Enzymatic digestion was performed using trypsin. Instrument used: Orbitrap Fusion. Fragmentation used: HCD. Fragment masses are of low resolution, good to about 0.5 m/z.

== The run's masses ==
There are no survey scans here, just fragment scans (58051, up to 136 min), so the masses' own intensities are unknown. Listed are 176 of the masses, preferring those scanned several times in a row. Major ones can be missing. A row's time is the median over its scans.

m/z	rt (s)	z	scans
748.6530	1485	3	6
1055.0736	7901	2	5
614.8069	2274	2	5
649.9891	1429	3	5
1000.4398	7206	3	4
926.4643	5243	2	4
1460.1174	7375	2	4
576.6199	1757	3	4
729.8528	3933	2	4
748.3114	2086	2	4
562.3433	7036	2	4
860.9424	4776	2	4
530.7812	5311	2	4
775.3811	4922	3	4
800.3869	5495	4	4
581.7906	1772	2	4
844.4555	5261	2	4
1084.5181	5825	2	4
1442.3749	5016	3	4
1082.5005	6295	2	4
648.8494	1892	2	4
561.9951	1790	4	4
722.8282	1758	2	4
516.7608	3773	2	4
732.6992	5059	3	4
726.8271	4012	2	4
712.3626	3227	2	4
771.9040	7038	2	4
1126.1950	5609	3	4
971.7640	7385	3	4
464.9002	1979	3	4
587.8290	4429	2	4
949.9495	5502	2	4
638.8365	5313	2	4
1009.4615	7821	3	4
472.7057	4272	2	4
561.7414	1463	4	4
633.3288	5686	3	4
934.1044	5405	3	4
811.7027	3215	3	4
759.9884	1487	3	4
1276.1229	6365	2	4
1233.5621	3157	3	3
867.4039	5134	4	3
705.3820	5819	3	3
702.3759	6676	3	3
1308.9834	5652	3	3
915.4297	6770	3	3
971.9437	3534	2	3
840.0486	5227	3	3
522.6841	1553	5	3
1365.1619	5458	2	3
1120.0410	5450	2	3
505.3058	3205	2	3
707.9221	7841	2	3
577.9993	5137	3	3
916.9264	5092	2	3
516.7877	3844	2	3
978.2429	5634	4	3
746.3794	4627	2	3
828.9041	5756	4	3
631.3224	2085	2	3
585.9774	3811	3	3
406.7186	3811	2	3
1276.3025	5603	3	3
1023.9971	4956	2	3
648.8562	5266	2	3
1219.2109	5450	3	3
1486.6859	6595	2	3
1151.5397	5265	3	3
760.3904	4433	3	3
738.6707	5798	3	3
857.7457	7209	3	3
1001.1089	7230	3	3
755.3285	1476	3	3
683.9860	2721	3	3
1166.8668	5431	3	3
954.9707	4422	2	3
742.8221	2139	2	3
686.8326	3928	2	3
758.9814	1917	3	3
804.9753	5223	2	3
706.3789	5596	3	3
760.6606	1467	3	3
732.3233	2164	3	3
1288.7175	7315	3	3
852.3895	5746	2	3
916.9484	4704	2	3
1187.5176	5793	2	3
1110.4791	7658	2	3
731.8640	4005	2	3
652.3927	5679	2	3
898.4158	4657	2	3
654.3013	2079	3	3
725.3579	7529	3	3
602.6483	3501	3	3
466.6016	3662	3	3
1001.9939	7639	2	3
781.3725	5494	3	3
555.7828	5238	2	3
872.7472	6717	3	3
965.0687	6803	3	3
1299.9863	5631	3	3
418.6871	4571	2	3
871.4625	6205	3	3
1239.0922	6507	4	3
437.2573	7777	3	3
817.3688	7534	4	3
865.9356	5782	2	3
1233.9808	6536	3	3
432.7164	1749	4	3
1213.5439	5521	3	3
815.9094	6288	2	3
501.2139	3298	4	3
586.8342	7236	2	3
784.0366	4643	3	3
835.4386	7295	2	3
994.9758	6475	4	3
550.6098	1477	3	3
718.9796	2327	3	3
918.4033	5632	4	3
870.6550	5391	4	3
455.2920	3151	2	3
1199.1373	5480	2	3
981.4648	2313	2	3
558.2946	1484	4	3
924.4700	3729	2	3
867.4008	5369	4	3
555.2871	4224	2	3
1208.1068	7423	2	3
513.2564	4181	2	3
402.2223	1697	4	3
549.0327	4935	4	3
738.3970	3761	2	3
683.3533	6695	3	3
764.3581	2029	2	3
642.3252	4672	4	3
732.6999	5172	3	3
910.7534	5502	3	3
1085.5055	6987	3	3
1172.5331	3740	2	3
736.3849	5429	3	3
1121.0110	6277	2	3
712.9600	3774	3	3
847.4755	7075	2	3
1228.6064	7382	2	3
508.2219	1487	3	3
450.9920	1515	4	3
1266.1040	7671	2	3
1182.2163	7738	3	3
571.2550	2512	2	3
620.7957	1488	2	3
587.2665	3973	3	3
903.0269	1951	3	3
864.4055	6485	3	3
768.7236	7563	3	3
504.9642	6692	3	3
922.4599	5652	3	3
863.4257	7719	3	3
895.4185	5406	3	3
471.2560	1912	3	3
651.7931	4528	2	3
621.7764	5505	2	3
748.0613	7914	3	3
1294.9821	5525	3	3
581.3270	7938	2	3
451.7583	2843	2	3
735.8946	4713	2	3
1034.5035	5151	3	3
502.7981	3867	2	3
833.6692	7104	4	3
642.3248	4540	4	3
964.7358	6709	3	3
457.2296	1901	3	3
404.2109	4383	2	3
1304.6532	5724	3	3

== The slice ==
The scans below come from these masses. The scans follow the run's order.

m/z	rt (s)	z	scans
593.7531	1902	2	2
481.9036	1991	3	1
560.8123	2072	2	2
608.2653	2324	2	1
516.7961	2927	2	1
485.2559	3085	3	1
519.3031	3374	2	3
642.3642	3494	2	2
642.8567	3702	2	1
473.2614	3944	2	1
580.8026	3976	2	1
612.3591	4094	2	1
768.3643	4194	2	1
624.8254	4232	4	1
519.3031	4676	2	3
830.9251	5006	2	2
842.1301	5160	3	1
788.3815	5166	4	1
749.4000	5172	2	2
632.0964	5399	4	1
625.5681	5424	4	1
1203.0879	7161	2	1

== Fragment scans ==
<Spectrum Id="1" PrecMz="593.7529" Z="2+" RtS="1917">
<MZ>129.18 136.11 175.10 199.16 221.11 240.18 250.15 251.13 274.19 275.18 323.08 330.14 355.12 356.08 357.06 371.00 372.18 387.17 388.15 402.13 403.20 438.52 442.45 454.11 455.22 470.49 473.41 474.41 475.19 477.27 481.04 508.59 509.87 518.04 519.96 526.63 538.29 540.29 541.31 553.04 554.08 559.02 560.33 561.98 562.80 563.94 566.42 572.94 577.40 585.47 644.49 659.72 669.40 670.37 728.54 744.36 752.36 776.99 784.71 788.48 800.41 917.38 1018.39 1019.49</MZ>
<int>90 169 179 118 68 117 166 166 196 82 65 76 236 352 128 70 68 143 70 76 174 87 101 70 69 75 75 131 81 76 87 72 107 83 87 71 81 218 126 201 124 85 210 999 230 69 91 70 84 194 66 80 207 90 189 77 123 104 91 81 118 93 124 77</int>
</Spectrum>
What each peak is: 175.10 [y1], 274.19 [y2], 403.20 [y3], 540.29 [y4], 669.40 [y5], 800.41 [y6], 474.41 [y7^2], 538.29 [y8^2], 240.18 [b2], 387.17 [b3], 518.04 [b4], 670.37 [y5 isotope]
Shortlist:
* (pyro)-QQM(ox)MEHEVR: 95%
* (pyro)-QQMM(ox)EHEVR: 5%
The peaks do not settle the modification site.

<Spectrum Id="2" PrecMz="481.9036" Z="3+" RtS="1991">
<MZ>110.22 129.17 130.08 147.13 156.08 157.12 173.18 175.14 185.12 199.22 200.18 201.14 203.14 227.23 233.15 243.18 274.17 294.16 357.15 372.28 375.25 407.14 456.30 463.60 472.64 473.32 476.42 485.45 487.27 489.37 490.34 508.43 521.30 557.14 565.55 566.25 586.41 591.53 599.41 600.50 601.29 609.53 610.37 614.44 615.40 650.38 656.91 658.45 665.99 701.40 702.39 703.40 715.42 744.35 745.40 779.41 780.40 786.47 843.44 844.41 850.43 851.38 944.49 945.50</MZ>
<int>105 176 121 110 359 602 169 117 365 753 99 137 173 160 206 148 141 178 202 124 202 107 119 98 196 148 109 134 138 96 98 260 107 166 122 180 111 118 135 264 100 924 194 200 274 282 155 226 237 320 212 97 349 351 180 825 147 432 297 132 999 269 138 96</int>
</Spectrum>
What each peak is: 156.08 [y1], 243.18 [y2], 372.28 [y3], 487.27 [y4], 615.40 [y5], 744.35 [y6], 843.44 [y7], 944.49 [y8], 508.43 [y9^2], 609.53 [y11^2], 665.99 [y12^2], 227.23 [b2], 199.22 [a2], 110.22 [imm. H], 745.40 [y6 isotope], 844.41 [y7 isotope], 945.50 [y8 isotope]
Shortlist:
* LLSDATVEKDESH: 99%

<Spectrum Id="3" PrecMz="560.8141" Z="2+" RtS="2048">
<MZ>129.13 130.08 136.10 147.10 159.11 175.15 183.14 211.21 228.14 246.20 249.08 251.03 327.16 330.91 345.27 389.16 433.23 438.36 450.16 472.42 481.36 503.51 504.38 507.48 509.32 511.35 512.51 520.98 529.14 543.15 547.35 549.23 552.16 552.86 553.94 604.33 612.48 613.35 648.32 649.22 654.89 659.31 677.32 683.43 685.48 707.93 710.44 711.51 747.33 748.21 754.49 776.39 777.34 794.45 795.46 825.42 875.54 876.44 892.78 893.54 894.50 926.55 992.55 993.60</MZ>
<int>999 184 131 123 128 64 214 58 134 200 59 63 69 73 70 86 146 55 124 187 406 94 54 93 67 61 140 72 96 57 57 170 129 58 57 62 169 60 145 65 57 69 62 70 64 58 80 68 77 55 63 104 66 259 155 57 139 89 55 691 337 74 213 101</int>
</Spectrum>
What each peak is: 147.10 [y1], 246.20 [y2], 345.27 [y3], 547.35 [y5], 794.45 [y8], 893.54 [y9], 992.55 [y10], 228.14 [b2], 677.32 [b7], 776.39 [b8], 875.54 [b9], 129.13 [y1-H2O], 211.21 [b2-NH3], 659.31 [b7-H2O], 552.16 [precursor-H2O^2], 795.46 [y8 isotope], 894.50 [y9 isotope], 993.60 [y10 isotope]
Shortlist:
* KVVGCSCVVVK: 90%

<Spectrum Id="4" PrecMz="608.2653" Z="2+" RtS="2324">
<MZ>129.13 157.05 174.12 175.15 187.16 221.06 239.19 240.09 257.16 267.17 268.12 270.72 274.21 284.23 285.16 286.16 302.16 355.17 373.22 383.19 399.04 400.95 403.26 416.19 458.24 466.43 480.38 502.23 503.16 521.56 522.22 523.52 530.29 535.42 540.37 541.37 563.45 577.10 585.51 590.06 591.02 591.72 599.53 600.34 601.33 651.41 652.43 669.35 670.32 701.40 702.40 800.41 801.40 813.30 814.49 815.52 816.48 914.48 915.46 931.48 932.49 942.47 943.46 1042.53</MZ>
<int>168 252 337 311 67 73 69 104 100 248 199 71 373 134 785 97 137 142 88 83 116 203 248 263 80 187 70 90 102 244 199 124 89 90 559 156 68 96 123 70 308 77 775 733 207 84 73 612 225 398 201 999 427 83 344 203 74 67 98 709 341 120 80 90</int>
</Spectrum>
Relative to scan 1, the neutral mass is about 29.02 Da heavier. The peaks in common include scan 1's y1, y2, y3, y4, y5 and y6. Moved by the same mass: that scan's b3 to 416.19.
What each peak is: 175.15 [y1], 274.21 [y2], 403.26 [y3], 540.37 [y4], 270.72 [y4^2], 669.35 [y5], 800.41 [y6], 400.95 [y6^2], 931.48 [y7], 466.43 [y7^2], 157.05 [b1], 285.16 [b2], 416.19 [b3], 813.30 [b6], 942.47 [b7], 267.17 [b2-H2O], 129.13 [a1], 257.16 [a2 or y2-NH3], 530.29 [y8^2 or b4-NH3], 599.53 [precursor-H2O^2], 541.37 [y4 isotope], 670.32 [y5 isotope], 801.40 [y6 isotope], 932.49 [y7 isotope], 943.46 [b7 isotope]
Shortlist:
* (fo)-QQMMEHEVR: 90%

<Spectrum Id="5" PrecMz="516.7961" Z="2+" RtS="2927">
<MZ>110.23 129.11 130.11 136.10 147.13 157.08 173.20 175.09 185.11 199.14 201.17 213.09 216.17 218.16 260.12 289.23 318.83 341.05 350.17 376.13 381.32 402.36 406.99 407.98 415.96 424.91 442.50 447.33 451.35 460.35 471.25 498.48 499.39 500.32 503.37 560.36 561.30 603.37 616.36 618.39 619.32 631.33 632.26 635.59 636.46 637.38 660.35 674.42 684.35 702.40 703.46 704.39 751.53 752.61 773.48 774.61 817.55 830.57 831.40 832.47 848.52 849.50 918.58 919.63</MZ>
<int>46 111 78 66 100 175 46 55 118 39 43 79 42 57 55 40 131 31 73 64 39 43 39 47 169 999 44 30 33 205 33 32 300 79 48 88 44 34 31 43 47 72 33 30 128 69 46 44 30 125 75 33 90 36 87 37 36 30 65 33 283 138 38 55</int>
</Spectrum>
What each peak is: 147.13 [y1], 218.16 [y2], 289.23 [y3], 402.36 [y4], 499.39 [y5], 636.46 [y6], 318.83 [y6^2], 751.53 [y7], 848.52 [y8], 424.91 [y8^2], 919.63 [y9], 460.35 [y9^2], 185.11 [b2], 631.33 [b6], 129.11 [y1-H2O], 201.17 [y2-NH3], 618.39 [y6-H2O], 830.57 [y8-H2O], 415.96 [y8-H2O^2], 157.08 [a2], 603.37 [a6], 110.23 [imm. H], 500.32 [y5 isotope], 632.26 [b6 isotope], 637.38 [y6 isotope], 752.61 [y7 isotope], 849.50 [y8 isotope]
Shortlist:
* LAPDHPLAAK: 99%

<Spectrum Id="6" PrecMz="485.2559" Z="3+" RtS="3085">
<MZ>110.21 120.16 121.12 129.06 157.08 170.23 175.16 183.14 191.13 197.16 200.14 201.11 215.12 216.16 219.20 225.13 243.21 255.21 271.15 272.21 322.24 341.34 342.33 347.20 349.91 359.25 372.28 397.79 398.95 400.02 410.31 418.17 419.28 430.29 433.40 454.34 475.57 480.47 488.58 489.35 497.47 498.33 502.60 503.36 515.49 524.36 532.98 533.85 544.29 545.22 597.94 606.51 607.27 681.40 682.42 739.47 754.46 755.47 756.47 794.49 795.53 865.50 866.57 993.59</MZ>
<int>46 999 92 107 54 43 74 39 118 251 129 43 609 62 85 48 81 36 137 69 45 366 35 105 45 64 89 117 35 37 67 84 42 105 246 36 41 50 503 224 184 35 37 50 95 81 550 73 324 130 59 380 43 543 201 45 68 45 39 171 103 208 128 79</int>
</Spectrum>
What each peak is: 175.16 [y1], 359.25 [y3], 430.29 [y4], 544.29 [y5], 681.40 [y6], 341.34 [y6^2], 794.49 [y7], 397.79 [y7^2], 865.50 [y8], 433.40 [y8^2], 993.59 [y9], 497.47 [y9^2], 532.98 [y10^2], 606.51 [y11^2], 243.21 [b2], 255.21 [y2-NH3], 225.13 [b2-H2O], 372.28 [b3-H2O], 215.12 [a2], 110.21 [imm. H], 120.16 [imm. F], 545.22 [y5 isotope], 682.42 [y6 isotope], 795.53 [y7 isotope], 866.57 [y8 isotope]
Shortlist:
* EIFAQAIHNASPR: 99%

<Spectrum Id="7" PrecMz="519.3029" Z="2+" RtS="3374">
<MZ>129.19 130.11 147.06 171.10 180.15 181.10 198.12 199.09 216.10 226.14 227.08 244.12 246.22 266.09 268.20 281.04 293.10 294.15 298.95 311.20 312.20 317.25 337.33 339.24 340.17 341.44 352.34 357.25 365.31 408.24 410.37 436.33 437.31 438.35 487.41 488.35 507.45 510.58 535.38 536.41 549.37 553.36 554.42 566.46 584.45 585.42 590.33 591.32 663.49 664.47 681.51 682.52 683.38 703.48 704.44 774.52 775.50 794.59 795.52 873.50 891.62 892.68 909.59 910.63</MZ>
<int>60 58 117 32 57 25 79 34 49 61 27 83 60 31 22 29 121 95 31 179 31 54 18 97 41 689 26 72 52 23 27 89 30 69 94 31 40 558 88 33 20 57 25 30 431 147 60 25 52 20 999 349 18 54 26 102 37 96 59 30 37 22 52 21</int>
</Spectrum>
What each peak is: 147.06 [y1], 246.22 [y2], 317.25 [y3], 487.41 [y5], 584.45 [y6], 293.10 [y6^2], 681.51 [y7], 341.44 [y7^2], 794.59 [y8], 909.59 [y9], 244.12 [b2], 357.25 [b3], 129.19 [y1-H2O], 566.46 [y6-H2O], 663.49 [y7-H2O], 226.14 [b2-H2O], 339.24 [b3-H2O], 436.33 [b4-H2O], 590.33 [b6-H2O], 703.48 [b7-H2O], 774.52 [b8-H2O], 873.50 [b9-H2O], 216.10 [a2], 510.58 [precursor-H2O^2], 488.35 [y5 isotope], 585.42 [y6 isotope], 682.52 [y7 isotope], 795.52 [y8 isotope], 910.63 [y9 isotope]
Shortlist:
* QS(fo)LPPGLAVK: 85%
* none of these: 15%

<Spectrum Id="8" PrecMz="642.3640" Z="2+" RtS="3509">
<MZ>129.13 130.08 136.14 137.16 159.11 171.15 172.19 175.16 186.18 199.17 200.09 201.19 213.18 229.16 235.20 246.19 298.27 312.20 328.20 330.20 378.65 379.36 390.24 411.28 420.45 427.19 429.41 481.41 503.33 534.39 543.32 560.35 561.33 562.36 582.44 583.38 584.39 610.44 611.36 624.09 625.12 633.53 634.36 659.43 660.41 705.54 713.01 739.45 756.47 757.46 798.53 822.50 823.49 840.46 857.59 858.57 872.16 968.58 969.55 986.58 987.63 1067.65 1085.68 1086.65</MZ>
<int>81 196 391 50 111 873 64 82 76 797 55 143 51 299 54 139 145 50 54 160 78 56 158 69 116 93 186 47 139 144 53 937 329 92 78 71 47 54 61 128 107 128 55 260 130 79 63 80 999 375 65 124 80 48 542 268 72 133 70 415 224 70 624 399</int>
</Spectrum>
What each peak is: 390.24 [y3], 503.33 [y4], 560.35 [y5], 659.43 [y6], 330.20 [y6^2], 756.47 [y7], 857.59 [y8], 429.41 [y8^2], 986.58 [y9], 1085.68 [y10], 199.17 [b2], 298.27 [b3], 427.19 [b4], 129.13 [y1-H2O], 130.08 [y1-NH3], 739.45 [y7-NH3], 840.46 [y8-NH3], 420.45 [y8-H2O^2], 968.58 [y9-H2O], 1067.65 [y10-H2O], 534.39 [y10-H2O^2], 171.15 [a2], 633.53 [precursor-H2O^2], 561.33 [y5 isotope], 660.41 [y6 isotope], 757.46 [y7 isotope], 858.57 [y8 isotope], 987.63 [y9 isotope], 1086.65 [y10 isotope]
Shortlist:
* VVVETPVGLNEK: 99%

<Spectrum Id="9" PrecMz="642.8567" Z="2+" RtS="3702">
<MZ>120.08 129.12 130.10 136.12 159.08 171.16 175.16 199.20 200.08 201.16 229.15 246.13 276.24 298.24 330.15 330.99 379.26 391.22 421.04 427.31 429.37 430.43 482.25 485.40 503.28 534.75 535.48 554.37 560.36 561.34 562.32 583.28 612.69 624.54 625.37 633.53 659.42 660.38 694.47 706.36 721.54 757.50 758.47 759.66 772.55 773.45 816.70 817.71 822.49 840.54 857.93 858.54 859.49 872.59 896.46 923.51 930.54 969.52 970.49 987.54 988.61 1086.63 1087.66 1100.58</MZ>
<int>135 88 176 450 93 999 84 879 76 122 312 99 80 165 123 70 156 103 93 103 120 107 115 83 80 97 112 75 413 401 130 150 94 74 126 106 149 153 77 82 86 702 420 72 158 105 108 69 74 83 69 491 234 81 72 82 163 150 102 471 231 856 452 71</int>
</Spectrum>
Compared with scan 8, the neutral mass is about 0.99 Da heavier. Recurring here: that scan's b2, b3 and b4.
What each peak is: 276.24 [y2], 391.22 [y3], 561.34 [y5], 660.38 [y6], 757.50 [y7], 379.26 [y7^2], 858.54 [y8], 987.54 [y9], 1086.63 [y10], 199.20 [b2], 298.24 [b3], 427.31 [b4], 625.37 [b6], 129.12 [y1-H2O], 130.10 [y1-NH3], 840.54 [y8-H2O], 969.52 [y9-H2O], 171.16 [a2], 562.32 [y5 isotope], 758.47 [y7 isotope], 859.49 [y8 isotope], 988.61 [y9 isotope], 1087.66 [y10 isotope]
Shortlist:
* VVVETPVGLN(deam)EK: 90%

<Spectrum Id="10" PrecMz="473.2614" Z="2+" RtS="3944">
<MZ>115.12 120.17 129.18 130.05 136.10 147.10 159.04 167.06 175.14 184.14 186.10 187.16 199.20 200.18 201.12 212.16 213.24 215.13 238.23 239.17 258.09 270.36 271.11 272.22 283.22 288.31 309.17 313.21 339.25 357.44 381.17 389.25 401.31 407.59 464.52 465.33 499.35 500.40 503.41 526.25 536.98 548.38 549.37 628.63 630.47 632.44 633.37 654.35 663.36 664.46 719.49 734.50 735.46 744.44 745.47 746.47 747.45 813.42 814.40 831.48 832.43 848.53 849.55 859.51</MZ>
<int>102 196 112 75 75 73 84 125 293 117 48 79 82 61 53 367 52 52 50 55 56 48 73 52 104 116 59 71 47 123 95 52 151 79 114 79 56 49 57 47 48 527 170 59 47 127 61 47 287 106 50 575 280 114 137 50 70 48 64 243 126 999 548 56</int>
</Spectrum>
What each peak is: 175.14 [y1], 288.31 [y2], 401.31 [y3], 548.38 [y4], 663.36 [y5], 734.50 [y6], 848.53 [y7], 212.16 [b2], 283.22 [b3], 831.48 [y7-NH3], 381.17 [b4-NH3], 184.14 [a2], 464.52 [precursor-H2O^2], 120.17 [imm. F], 549.37 [y4 isotope], 664.46 [y5 isotope], 735.46 [y6 isotope], 832.43 [y7-NH3 isotope], 849.55 [y7 isotope]
Shortlist:
* PNADFLLR: 99%

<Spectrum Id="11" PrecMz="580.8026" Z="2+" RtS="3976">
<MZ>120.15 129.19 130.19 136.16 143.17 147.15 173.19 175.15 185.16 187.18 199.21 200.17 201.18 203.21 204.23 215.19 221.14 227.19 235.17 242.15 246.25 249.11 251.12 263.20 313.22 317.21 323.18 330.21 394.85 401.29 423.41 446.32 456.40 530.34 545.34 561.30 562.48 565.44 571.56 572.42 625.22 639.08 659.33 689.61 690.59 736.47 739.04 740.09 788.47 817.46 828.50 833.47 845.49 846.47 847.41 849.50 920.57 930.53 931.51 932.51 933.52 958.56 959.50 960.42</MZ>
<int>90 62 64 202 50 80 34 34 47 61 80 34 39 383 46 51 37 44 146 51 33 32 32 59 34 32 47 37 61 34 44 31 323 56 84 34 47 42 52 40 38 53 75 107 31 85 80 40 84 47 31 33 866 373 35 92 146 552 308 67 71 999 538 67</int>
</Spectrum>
What each peak is: 203.21 [y2], 401.29 [b3], 530.34 [b4], 659.33 [b5], 788.47 [b6], 845.49 [b7], 958.56 [b8], 828.50 [b7-NH3], 129.19 [a1], 817.46 [a7], 846.47 [b7 isotope], 959.50 [b8 isotope]
Shortlist:
* RLMEEEGILA: 99%

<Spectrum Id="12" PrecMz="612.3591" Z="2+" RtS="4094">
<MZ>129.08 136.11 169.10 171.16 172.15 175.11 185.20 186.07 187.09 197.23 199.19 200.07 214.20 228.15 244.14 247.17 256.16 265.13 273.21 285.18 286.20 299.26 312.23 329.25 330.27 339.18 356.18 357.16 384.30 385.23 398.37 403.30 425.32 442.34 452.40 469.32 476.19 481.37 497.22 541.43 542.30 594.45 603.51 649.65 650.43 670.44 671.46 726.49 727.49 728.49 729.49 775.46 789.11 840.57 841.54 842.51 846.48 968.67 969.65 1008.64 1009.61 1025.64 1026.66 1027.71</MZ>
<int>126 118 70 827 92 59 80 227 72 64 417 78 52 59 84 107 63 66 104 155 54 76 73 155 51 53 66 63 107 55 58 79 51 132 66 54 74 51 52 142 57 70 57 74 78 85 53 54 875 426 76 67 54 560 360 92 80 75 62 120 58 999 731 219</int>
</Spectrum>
What each peak is: 175.11 [y1], 329.25 [y3], 442.34 [y4], 541.43 [y5], 670.44 [y6], 727.49 [y7], 840.57 [y8], 968.67 [y9], 1025.64 [y10], 199.19 [b2], 256.16 [b3], 384.30 [b4], 312.23 [y3-NH3], 425.32 [y4-NH3], 1008.64 [y10-NH3], 171.16 [a2], 228.15 [a3], 469.32 [a5], 603.51 [precursor-H2O^2], 542.30 [y5 isotope], 728.49 [y7 isotope], 841.54 [y8 isotope], 1009.61 [y10-NH3 isotope], 1026.66 [y10 isotope]
Shortlist:
* VVGQLGQ(deam)VLGPR: 90%

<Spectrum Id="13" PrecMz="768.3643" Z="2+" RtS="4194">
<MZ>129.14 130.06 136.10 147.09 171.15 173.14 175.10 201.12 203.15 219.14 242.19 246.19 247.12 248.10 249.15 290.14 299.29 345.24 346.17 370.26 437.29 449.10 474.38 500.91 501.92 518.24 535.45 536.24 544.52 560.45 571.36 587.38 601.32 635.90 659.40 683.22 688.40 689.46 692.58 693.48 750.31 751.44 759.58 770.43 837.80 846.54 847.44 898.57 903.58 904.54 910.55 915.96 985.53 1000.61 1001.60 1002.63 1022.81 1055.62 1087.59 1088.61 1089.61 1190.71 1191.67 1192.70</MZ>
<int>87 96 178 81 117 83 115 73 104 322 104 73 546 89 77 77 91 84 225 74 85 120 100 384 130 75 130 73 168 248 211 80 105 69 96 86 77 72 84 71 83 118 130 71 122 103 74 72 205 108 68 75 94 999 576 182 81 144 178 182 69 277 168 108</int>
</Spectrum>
What each peak is: 175.10 [y1], 345.24 [y3], 474.38 [y4], 587.38 [y5], 688.40 [y6], 846.54 [y8], 903.58 [y9], 1000.61 [y10], 500.91 [y10^2], 1087.59 [y11], 544.52 [y11^2], 1190.71 [y12], 247.12 [b2], 346.17 [b3], 449.10 [b4], 536.24 [b5], 535.45 [y11-H2O^2], 518.24 [b5-H2O], 219.14 [a2], 759.58 [precursor-H2O^2], 904.54 [y9 isotope], 1001.60 [y10 isotope], 1191.67 [y12 isotope]
Shortlist:
* DMVCSPGGTTIEAVR: 90%

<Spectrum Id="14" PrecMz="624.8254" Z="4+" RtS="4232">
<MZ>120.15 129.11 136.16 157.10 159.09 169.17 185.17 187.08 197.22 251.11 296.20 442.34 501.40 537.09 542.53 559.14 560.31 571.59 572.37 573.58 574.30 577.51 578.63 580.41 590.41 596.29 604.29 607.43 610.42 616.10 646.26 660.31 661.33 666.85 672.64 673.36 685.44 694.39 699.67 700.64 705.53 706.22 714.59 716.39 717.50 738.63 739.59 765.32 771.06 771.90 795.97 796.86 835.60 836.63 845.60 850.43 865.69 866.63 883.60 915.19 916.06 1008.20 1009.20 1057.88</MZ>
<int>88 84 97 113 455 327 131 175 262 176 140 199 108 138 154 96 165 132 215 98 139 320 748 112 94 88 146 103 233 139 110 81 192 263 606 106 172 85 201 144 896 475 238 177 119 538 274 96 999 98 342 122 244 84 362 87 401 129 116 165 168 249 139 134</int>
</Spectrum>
What each peak is: 501.40 [y4], 572.37 [y5], 685.44 [y6], 883.60 [y8], 442.34 [y8^2], 646.26 [y11^2], 865.69 [y15^2], 577.51 [y15^3], 915.19 [y16^2], 1008.20 [y17^2], 1057.88 [y18^2], 705.53 [y18^3], 771.06 [y20^3], 187.08 [b2], 157.10 [y1-H2O], 672.64 [y17^3 or b12-H2O^2], 738.63 [y19^3 or b13^2], 159.09 [imm. W]
Shortlist:
* DAPVVWVHDGERDHPTIALVNR: 99%

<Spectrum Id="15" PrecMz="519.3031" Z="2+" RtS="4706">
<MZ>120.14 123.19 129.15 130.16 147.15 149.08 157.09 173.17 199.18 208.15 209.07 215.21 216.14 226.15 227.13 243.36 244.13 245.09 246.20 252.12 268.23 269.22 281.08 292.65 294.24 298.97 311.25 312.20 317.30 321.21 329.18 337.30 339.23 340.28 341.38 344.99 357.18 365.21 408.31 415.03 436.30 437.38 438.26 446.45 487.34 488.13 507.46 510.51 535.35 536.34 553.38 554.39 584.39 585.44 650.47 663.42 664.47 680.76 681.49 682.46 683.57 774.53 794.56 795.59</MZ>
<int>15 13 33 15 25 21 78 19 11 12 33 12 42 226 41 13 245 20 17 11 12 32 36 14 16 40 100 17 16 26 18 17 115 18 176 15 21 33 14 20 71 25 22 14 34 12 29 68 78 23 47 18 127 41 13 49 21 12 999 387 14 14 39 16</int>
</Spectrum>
The same precursor as scan 7, but 22 min later. A modification may sit on another residue here, which would move the fragments between the two sites. Shared peaks include that scan's b2, b3, y1, y5, y6, y7, y7^2 and y8.
What each peak is: 147.15 [y1], 487.34 [y5], 584.39 [y6], 681.49 [y7], 341.38 [y7^2], 794.56 [y8], 157.09 [b1], 244.13 [b2], 357.18 [b3], 663.42 [y7-H2O], 226.15 [b2-H2O], 339.23 [b3-H2O], 436.30 [b4-H2O], 216.14 [a2], 510.51 [precursor-H2O^2], 437.38 [b4-H2O isotope], 585.44 [y6 isotope], 682.46 [y7 isotope], 795.59 [y8 isotope]
Shortlist:
* (fo)-QSLPPGLAVK: 85%
* none of these: 15%

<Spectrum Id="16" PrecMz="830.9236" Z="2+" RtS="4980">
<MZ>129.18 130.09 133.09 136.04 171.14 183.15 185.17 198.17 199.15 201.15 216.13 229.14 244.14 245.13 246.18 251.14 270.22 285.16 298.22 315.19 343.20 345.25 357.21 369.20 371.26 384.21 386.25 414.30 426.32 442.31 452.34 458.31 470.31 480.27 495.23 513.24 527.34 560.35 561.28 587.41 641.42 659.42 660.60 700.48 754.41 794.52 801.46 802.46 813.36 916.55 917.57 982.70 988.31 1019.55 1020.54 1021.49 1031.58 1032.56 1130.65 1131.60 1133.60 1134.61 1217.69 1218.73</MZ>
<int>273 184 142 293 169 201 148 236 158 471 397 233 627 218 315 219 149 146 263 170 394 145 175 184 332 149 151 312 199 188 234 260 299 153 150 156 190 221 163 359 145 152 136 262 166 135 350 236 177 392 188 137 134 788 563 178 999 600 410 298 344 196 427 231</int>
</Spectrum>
What each peak is: 246.18 [y2], 345.25 [y3], 458.31 [y4], 587.41 [y5], 700.48 [y6], 801.46 [y7], 916.55 [y8], 1031.58 [y9], 1130.65 [y10], 1217.69 [y11], 229.14 [b2], 298.22 [b3-H2O], 426.32 [b4-H2O], 513.24 [b5-H2O], 201.15 [a2], 917.57 [y8 isotope], 1032.56 [y9 isotope], 1131.60 [y10 isotope], 1218.73 [y11 isotope]
Shortlist:
* EVSQSVDDTIELVRA: 99%

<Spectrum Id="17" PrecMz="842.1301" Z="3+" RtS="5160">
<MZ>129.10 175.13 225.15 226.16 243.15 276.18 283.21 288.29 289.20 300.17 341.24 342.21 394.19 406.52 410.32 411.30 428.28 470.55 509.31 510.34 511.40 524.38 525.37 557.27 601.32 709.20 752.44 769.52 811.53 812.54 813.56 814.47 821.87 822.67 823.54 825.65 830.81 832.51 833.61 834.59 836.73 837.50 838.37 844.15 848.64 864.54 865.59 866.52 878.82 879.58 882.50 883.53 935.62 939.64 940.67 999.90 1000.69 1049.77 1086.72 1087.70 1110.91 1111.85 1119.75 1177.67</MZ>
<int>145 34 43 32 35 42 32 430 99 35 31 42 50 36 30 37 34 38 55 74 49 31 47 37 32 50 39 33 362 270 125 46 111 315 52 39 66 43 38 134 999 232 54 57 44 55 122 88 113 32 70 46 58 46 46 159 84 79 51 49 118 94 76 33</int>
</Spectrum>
What each peak is: 175.13 [y1], 288.29 [y2], 601.32 [y5], 811.53 [y7], 939.64 [y8], 1086.72 [y9], 709.20 [y12^2], 821.87 [y14^2], 878.82 [y15^2], 999.90 [y17^2], 300.17 [b3], 428.28 [b4], 769.52 [b7], 882.50 [b8], 283.21 [b3-NH3], 410.32 [b4-H2O], 411.30 [b4-NH3], 509.31 [b5-H2O], 752.44 [b7-NH3], 864.54 [b8-H2O], 865.59 [b8-NH3], 1110.91 [b20-NH3^2], 883.53 [b8 isotope]
Shortlist:
* QGNKVELLPENSEFKPIVVDLR: 98%

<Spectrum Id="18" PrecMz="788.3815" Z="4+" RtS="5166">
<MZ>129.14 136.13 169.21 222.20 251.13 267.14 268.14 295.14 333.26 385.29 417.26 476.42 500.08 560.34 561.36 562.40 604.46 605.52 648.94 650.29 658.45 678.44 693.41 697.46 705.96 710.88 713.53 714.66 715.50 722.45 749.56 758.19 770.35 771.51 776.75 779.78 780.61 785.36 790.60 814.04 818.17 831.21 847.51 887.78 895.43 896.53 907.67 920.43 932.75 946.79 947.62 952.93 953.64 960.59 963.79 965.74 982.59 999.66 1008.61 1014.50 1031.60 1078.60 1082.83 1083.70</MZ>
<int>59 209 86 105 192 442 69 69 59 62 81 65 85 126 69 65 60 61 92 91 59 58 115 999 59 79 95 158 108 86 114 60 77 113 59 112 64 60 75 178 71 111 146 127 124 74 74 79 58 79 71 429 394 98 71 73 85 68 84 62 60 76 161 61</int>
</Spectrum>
What each peak is: 417.26 [y4], 693.41 [y6], 895.43 [y8], 1008.61 [y9], 963.79 [y18^2], 1082.83 [y20^2], 952.93 [y26^3], 295.14 [b2], 129.14 [y1-H2O], 267.14 [a2], 887.78 [y24^3 or b16-H2O^2], 136.13 [imm. Y]
Shortlist:
* MYPVDLHMHTVASTHAYSTLSDYIAQAK: 90%

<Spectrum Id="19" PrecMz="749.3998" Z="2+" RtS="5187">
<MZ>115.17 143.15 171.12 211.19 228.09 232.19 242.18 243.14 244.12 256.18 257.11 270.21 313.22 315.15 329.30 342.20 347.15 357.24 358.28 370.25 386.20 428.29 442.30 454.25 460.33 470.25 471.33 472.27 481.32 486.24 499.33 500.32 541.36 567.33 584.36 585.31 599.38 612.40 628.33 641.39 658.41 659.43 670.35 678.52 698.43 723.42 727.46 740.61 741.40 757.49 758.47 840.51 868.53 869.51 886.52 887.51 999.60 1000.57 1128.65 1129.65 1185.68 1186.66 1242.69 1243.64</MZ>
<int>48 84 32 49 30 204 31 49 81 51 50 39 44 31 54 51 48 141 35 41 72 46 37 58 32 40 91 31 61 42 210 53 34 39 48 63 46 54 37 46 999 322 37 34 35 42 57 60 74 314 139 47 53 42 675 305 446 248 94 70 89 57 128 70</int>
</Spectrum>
What each peak is: 428.29 [y4], 499.33 [y5], 612.40 [y6], 727.46 [y7], 840.51 [y8], 270.21 [b3], 357.24 [b4], 658.41 [b7], 886.52 [b9], 999.60 [b10], 481.32 [y5-H2O], 868.53 [b9-H2O], 242.18 [a3], 329.30 [a4], 386.20 [a5], 740.61 [precursor-H2O^2], 358.28 [b4 isotope], 500.32 [y5 isotope], 659.43 [b7 isotope], 887.51 [b9 isotope], 1000.57 [b10 isotope]
Shortlist:
* TAPSGFPLDLAQIAP: 98%

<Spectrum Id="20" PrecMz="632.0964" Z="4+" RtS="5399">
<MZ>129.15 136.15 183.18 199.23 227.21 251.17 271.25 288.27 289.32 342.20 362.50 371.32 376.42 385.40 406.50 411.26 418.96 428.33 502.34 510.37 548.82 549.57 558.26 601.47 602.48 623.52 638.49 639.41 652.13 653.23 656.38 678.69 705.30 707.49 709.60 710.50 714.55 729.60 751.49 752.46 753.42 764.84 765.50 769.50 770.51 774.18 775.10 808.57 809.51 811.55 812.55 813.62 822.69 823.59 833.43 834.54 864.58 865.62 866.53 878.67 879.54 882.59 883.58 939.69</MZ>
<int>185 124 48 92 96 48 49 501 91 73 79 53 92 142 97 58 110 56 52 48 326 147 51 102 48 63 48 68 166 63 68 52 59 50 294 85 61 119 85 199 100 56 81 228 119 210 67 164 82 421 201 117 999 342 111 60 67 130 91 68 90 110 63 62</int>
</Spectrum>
Against scan 17, the neutral mass is about 0.99 Da heavier. Shared peaks include scan 17's b4, b7, b8, y2, y5, y7, y8 and y12^2.
What each peak is: 288.27 [y2], 502.34 [y4], 601.47 [y5], 714.55 [y6], 811.55 [y7], 406.50 [y7^2], 939.69 [y8], 652.13 [y11^2], 709.60 [y12^2], 774.18 [y13^2], 822.69 [y14^2], 548.82 [y14^3], 428.33 [b4], 656.38 [b6], 769.50 [b7], 385.40 [b7^2], 882.59 [b8], 271.25 [y2-NH3], 411.26 [b4-NH3], 510.37 [b5-NH3], 639.41 [b6-NH3], 751.49 [b7-H2O], 752.46 [b7-NH3], 864.58 [b8-H2O], 865.62 [b8-NH3], 602.48 [y5 isotope], 753.42 [b7-NH3 isotope], 770.51 [b7 isotope], 812.55 [y7 isotope], 866.53 [b8-NH3 isotope], 883.58 [b8 isotope]
Shortlist:
* QGNKVELLPEN(deam)SEFKPIVVDLR: 95%

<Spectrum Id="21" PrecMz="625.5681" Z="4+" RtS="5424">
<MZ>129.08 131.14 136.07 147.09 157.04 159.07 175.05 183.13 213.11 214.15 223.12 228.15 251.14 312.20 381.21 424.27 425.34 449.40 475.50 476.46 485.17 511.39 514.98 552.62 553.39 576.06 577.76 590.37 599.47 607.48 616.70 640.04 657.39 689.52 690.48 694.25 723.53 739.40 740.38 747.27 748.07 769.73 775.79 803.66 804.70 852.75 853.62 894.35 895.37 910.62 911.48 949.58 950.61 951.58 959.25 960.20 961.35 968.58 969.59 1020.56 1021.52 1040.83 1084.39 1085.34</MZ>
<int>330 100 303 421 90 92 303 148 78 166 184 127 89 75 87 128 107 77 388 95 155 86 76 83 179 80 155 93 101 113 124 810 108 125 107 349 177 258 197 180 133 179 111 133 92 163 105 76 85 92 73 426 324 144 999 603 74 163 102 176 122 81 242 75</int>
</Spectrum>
What each peak is: 424.27 [y4], 739.40 [y7], 949.58 [y9], 475.50 [y9^2], 1020.56 [y10], 747.27 [y14^2], 803.66 [y15^2], 910.62 [y17^2], 959.25 [y18^2], 640.04 [y18^3], 1040.83 [y19^2], 694.25 [y19^3], 1084.39 [y20^2], 175.05 [b2], 894.35 [b9], 129.08 [y1-H2O], 157.04 [b2-H2O], 214.15 [b3-H2O], 147.09 [y1 or a2], 775.79 [b15^2 or y22^3], 136.07 [imm. Y], 950.61 [y9 isotope], 1021.52 [y10 isotope]
Shortlist:
* SSGTSYPDVLKCLKAPILSDSSCK: 90%

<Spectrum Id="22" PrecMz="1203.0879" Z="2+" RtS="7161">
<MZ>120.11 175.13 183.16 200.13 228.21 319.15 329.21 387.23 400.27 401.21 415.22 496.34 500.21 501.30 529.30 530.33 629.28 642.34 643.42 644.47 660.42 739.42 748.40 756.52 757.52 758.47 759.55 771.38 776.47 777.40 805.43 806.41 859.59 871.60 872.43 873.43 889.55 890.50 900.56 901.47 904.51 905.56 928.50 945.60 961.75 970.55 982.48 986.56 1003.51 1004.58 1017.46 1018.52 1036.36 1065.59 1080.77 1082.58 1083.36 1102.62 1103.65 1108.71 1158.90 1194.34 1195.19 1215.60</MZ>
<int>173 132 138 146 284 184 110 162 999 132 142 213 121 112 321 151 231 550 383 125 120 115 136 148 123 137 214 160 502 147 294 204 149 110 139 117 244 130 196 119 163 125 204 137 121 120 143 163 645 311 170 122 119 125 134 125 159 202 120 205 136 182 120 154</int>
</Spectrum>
What each peak is: 175.13 [y1], 400.27 [y3], 629.28 [y5], 776.47 [y6], 889.55 [y7], 1003.51 [y8], 1102.62 [y9], 1215.60 [y10], 228.21 [b2], 415.22 [b4-NH3], 529.30 [b5-NH3], 642.34 [b6-NH3], 771.38 [b7-NH3], 900.56 [b8-NH3], 200.13 [a2], 986.56 [b9-H2O or y8-NH3], 1194.34 [precursor-H2O^2], 120.11 [imm. F], 401.21 [y3 isotope], 530.33 [b5-NH3 isotope], 777.40 [y6 isotope], 890.50 [y7 isotope], 901.47 [b8-NH3 isotope], 1103.65 [y9 isotope]
Shortlist:
* QVGFNLEESGELVNLFNDPQR: 99%

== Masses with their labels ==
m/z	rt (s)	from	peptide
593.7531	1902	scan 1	(pyro)-QQM(ox)MEHEVR (site uncertain)
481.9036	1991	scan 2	LLSDATVEKDESH
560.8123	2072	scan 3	KVVGCSCVVVK
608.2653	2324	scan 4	(fo)-QQMMEHEVR
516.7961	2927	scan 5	LAPDHPLAAK
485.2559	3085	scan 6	EIFAQAIHNASPR
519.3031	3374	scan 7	QS(fo)LPPGLAVK
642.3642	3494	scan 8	VVVETPVGLNEK
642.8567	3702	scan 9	VVVETPVGLN(deam)EK
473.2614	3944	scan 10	PNADFLLR
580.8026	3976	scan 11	RLMEEEGILA
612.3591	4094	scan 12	VVGQLGQ(deam)VLGPR
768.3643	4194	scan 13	DMVCSPGGTTIEAVR
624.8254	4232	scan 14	DAPVVWVHDGERDHPTIALVNR
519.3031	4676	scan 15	(fo)-QSLPPGLAVK
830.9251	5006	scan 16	EVSQSVDDTIELVRA
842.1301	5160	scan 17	QGNKVELLPENSEFKPIVVDLR
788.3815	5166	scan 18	MYPVDLHMHTVASTHAYSTLSDYIAQAK
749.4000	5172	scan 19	TAPSGFPLDLAQIAP
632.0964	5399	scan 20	QGNKVELLPEN(deam)SEFKPIVVDLR
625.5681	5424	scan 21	SSGTSYPDVLKCLKAPILSDSSCK
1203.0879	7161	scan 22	QVGFNLEESGELVNLFNDPQR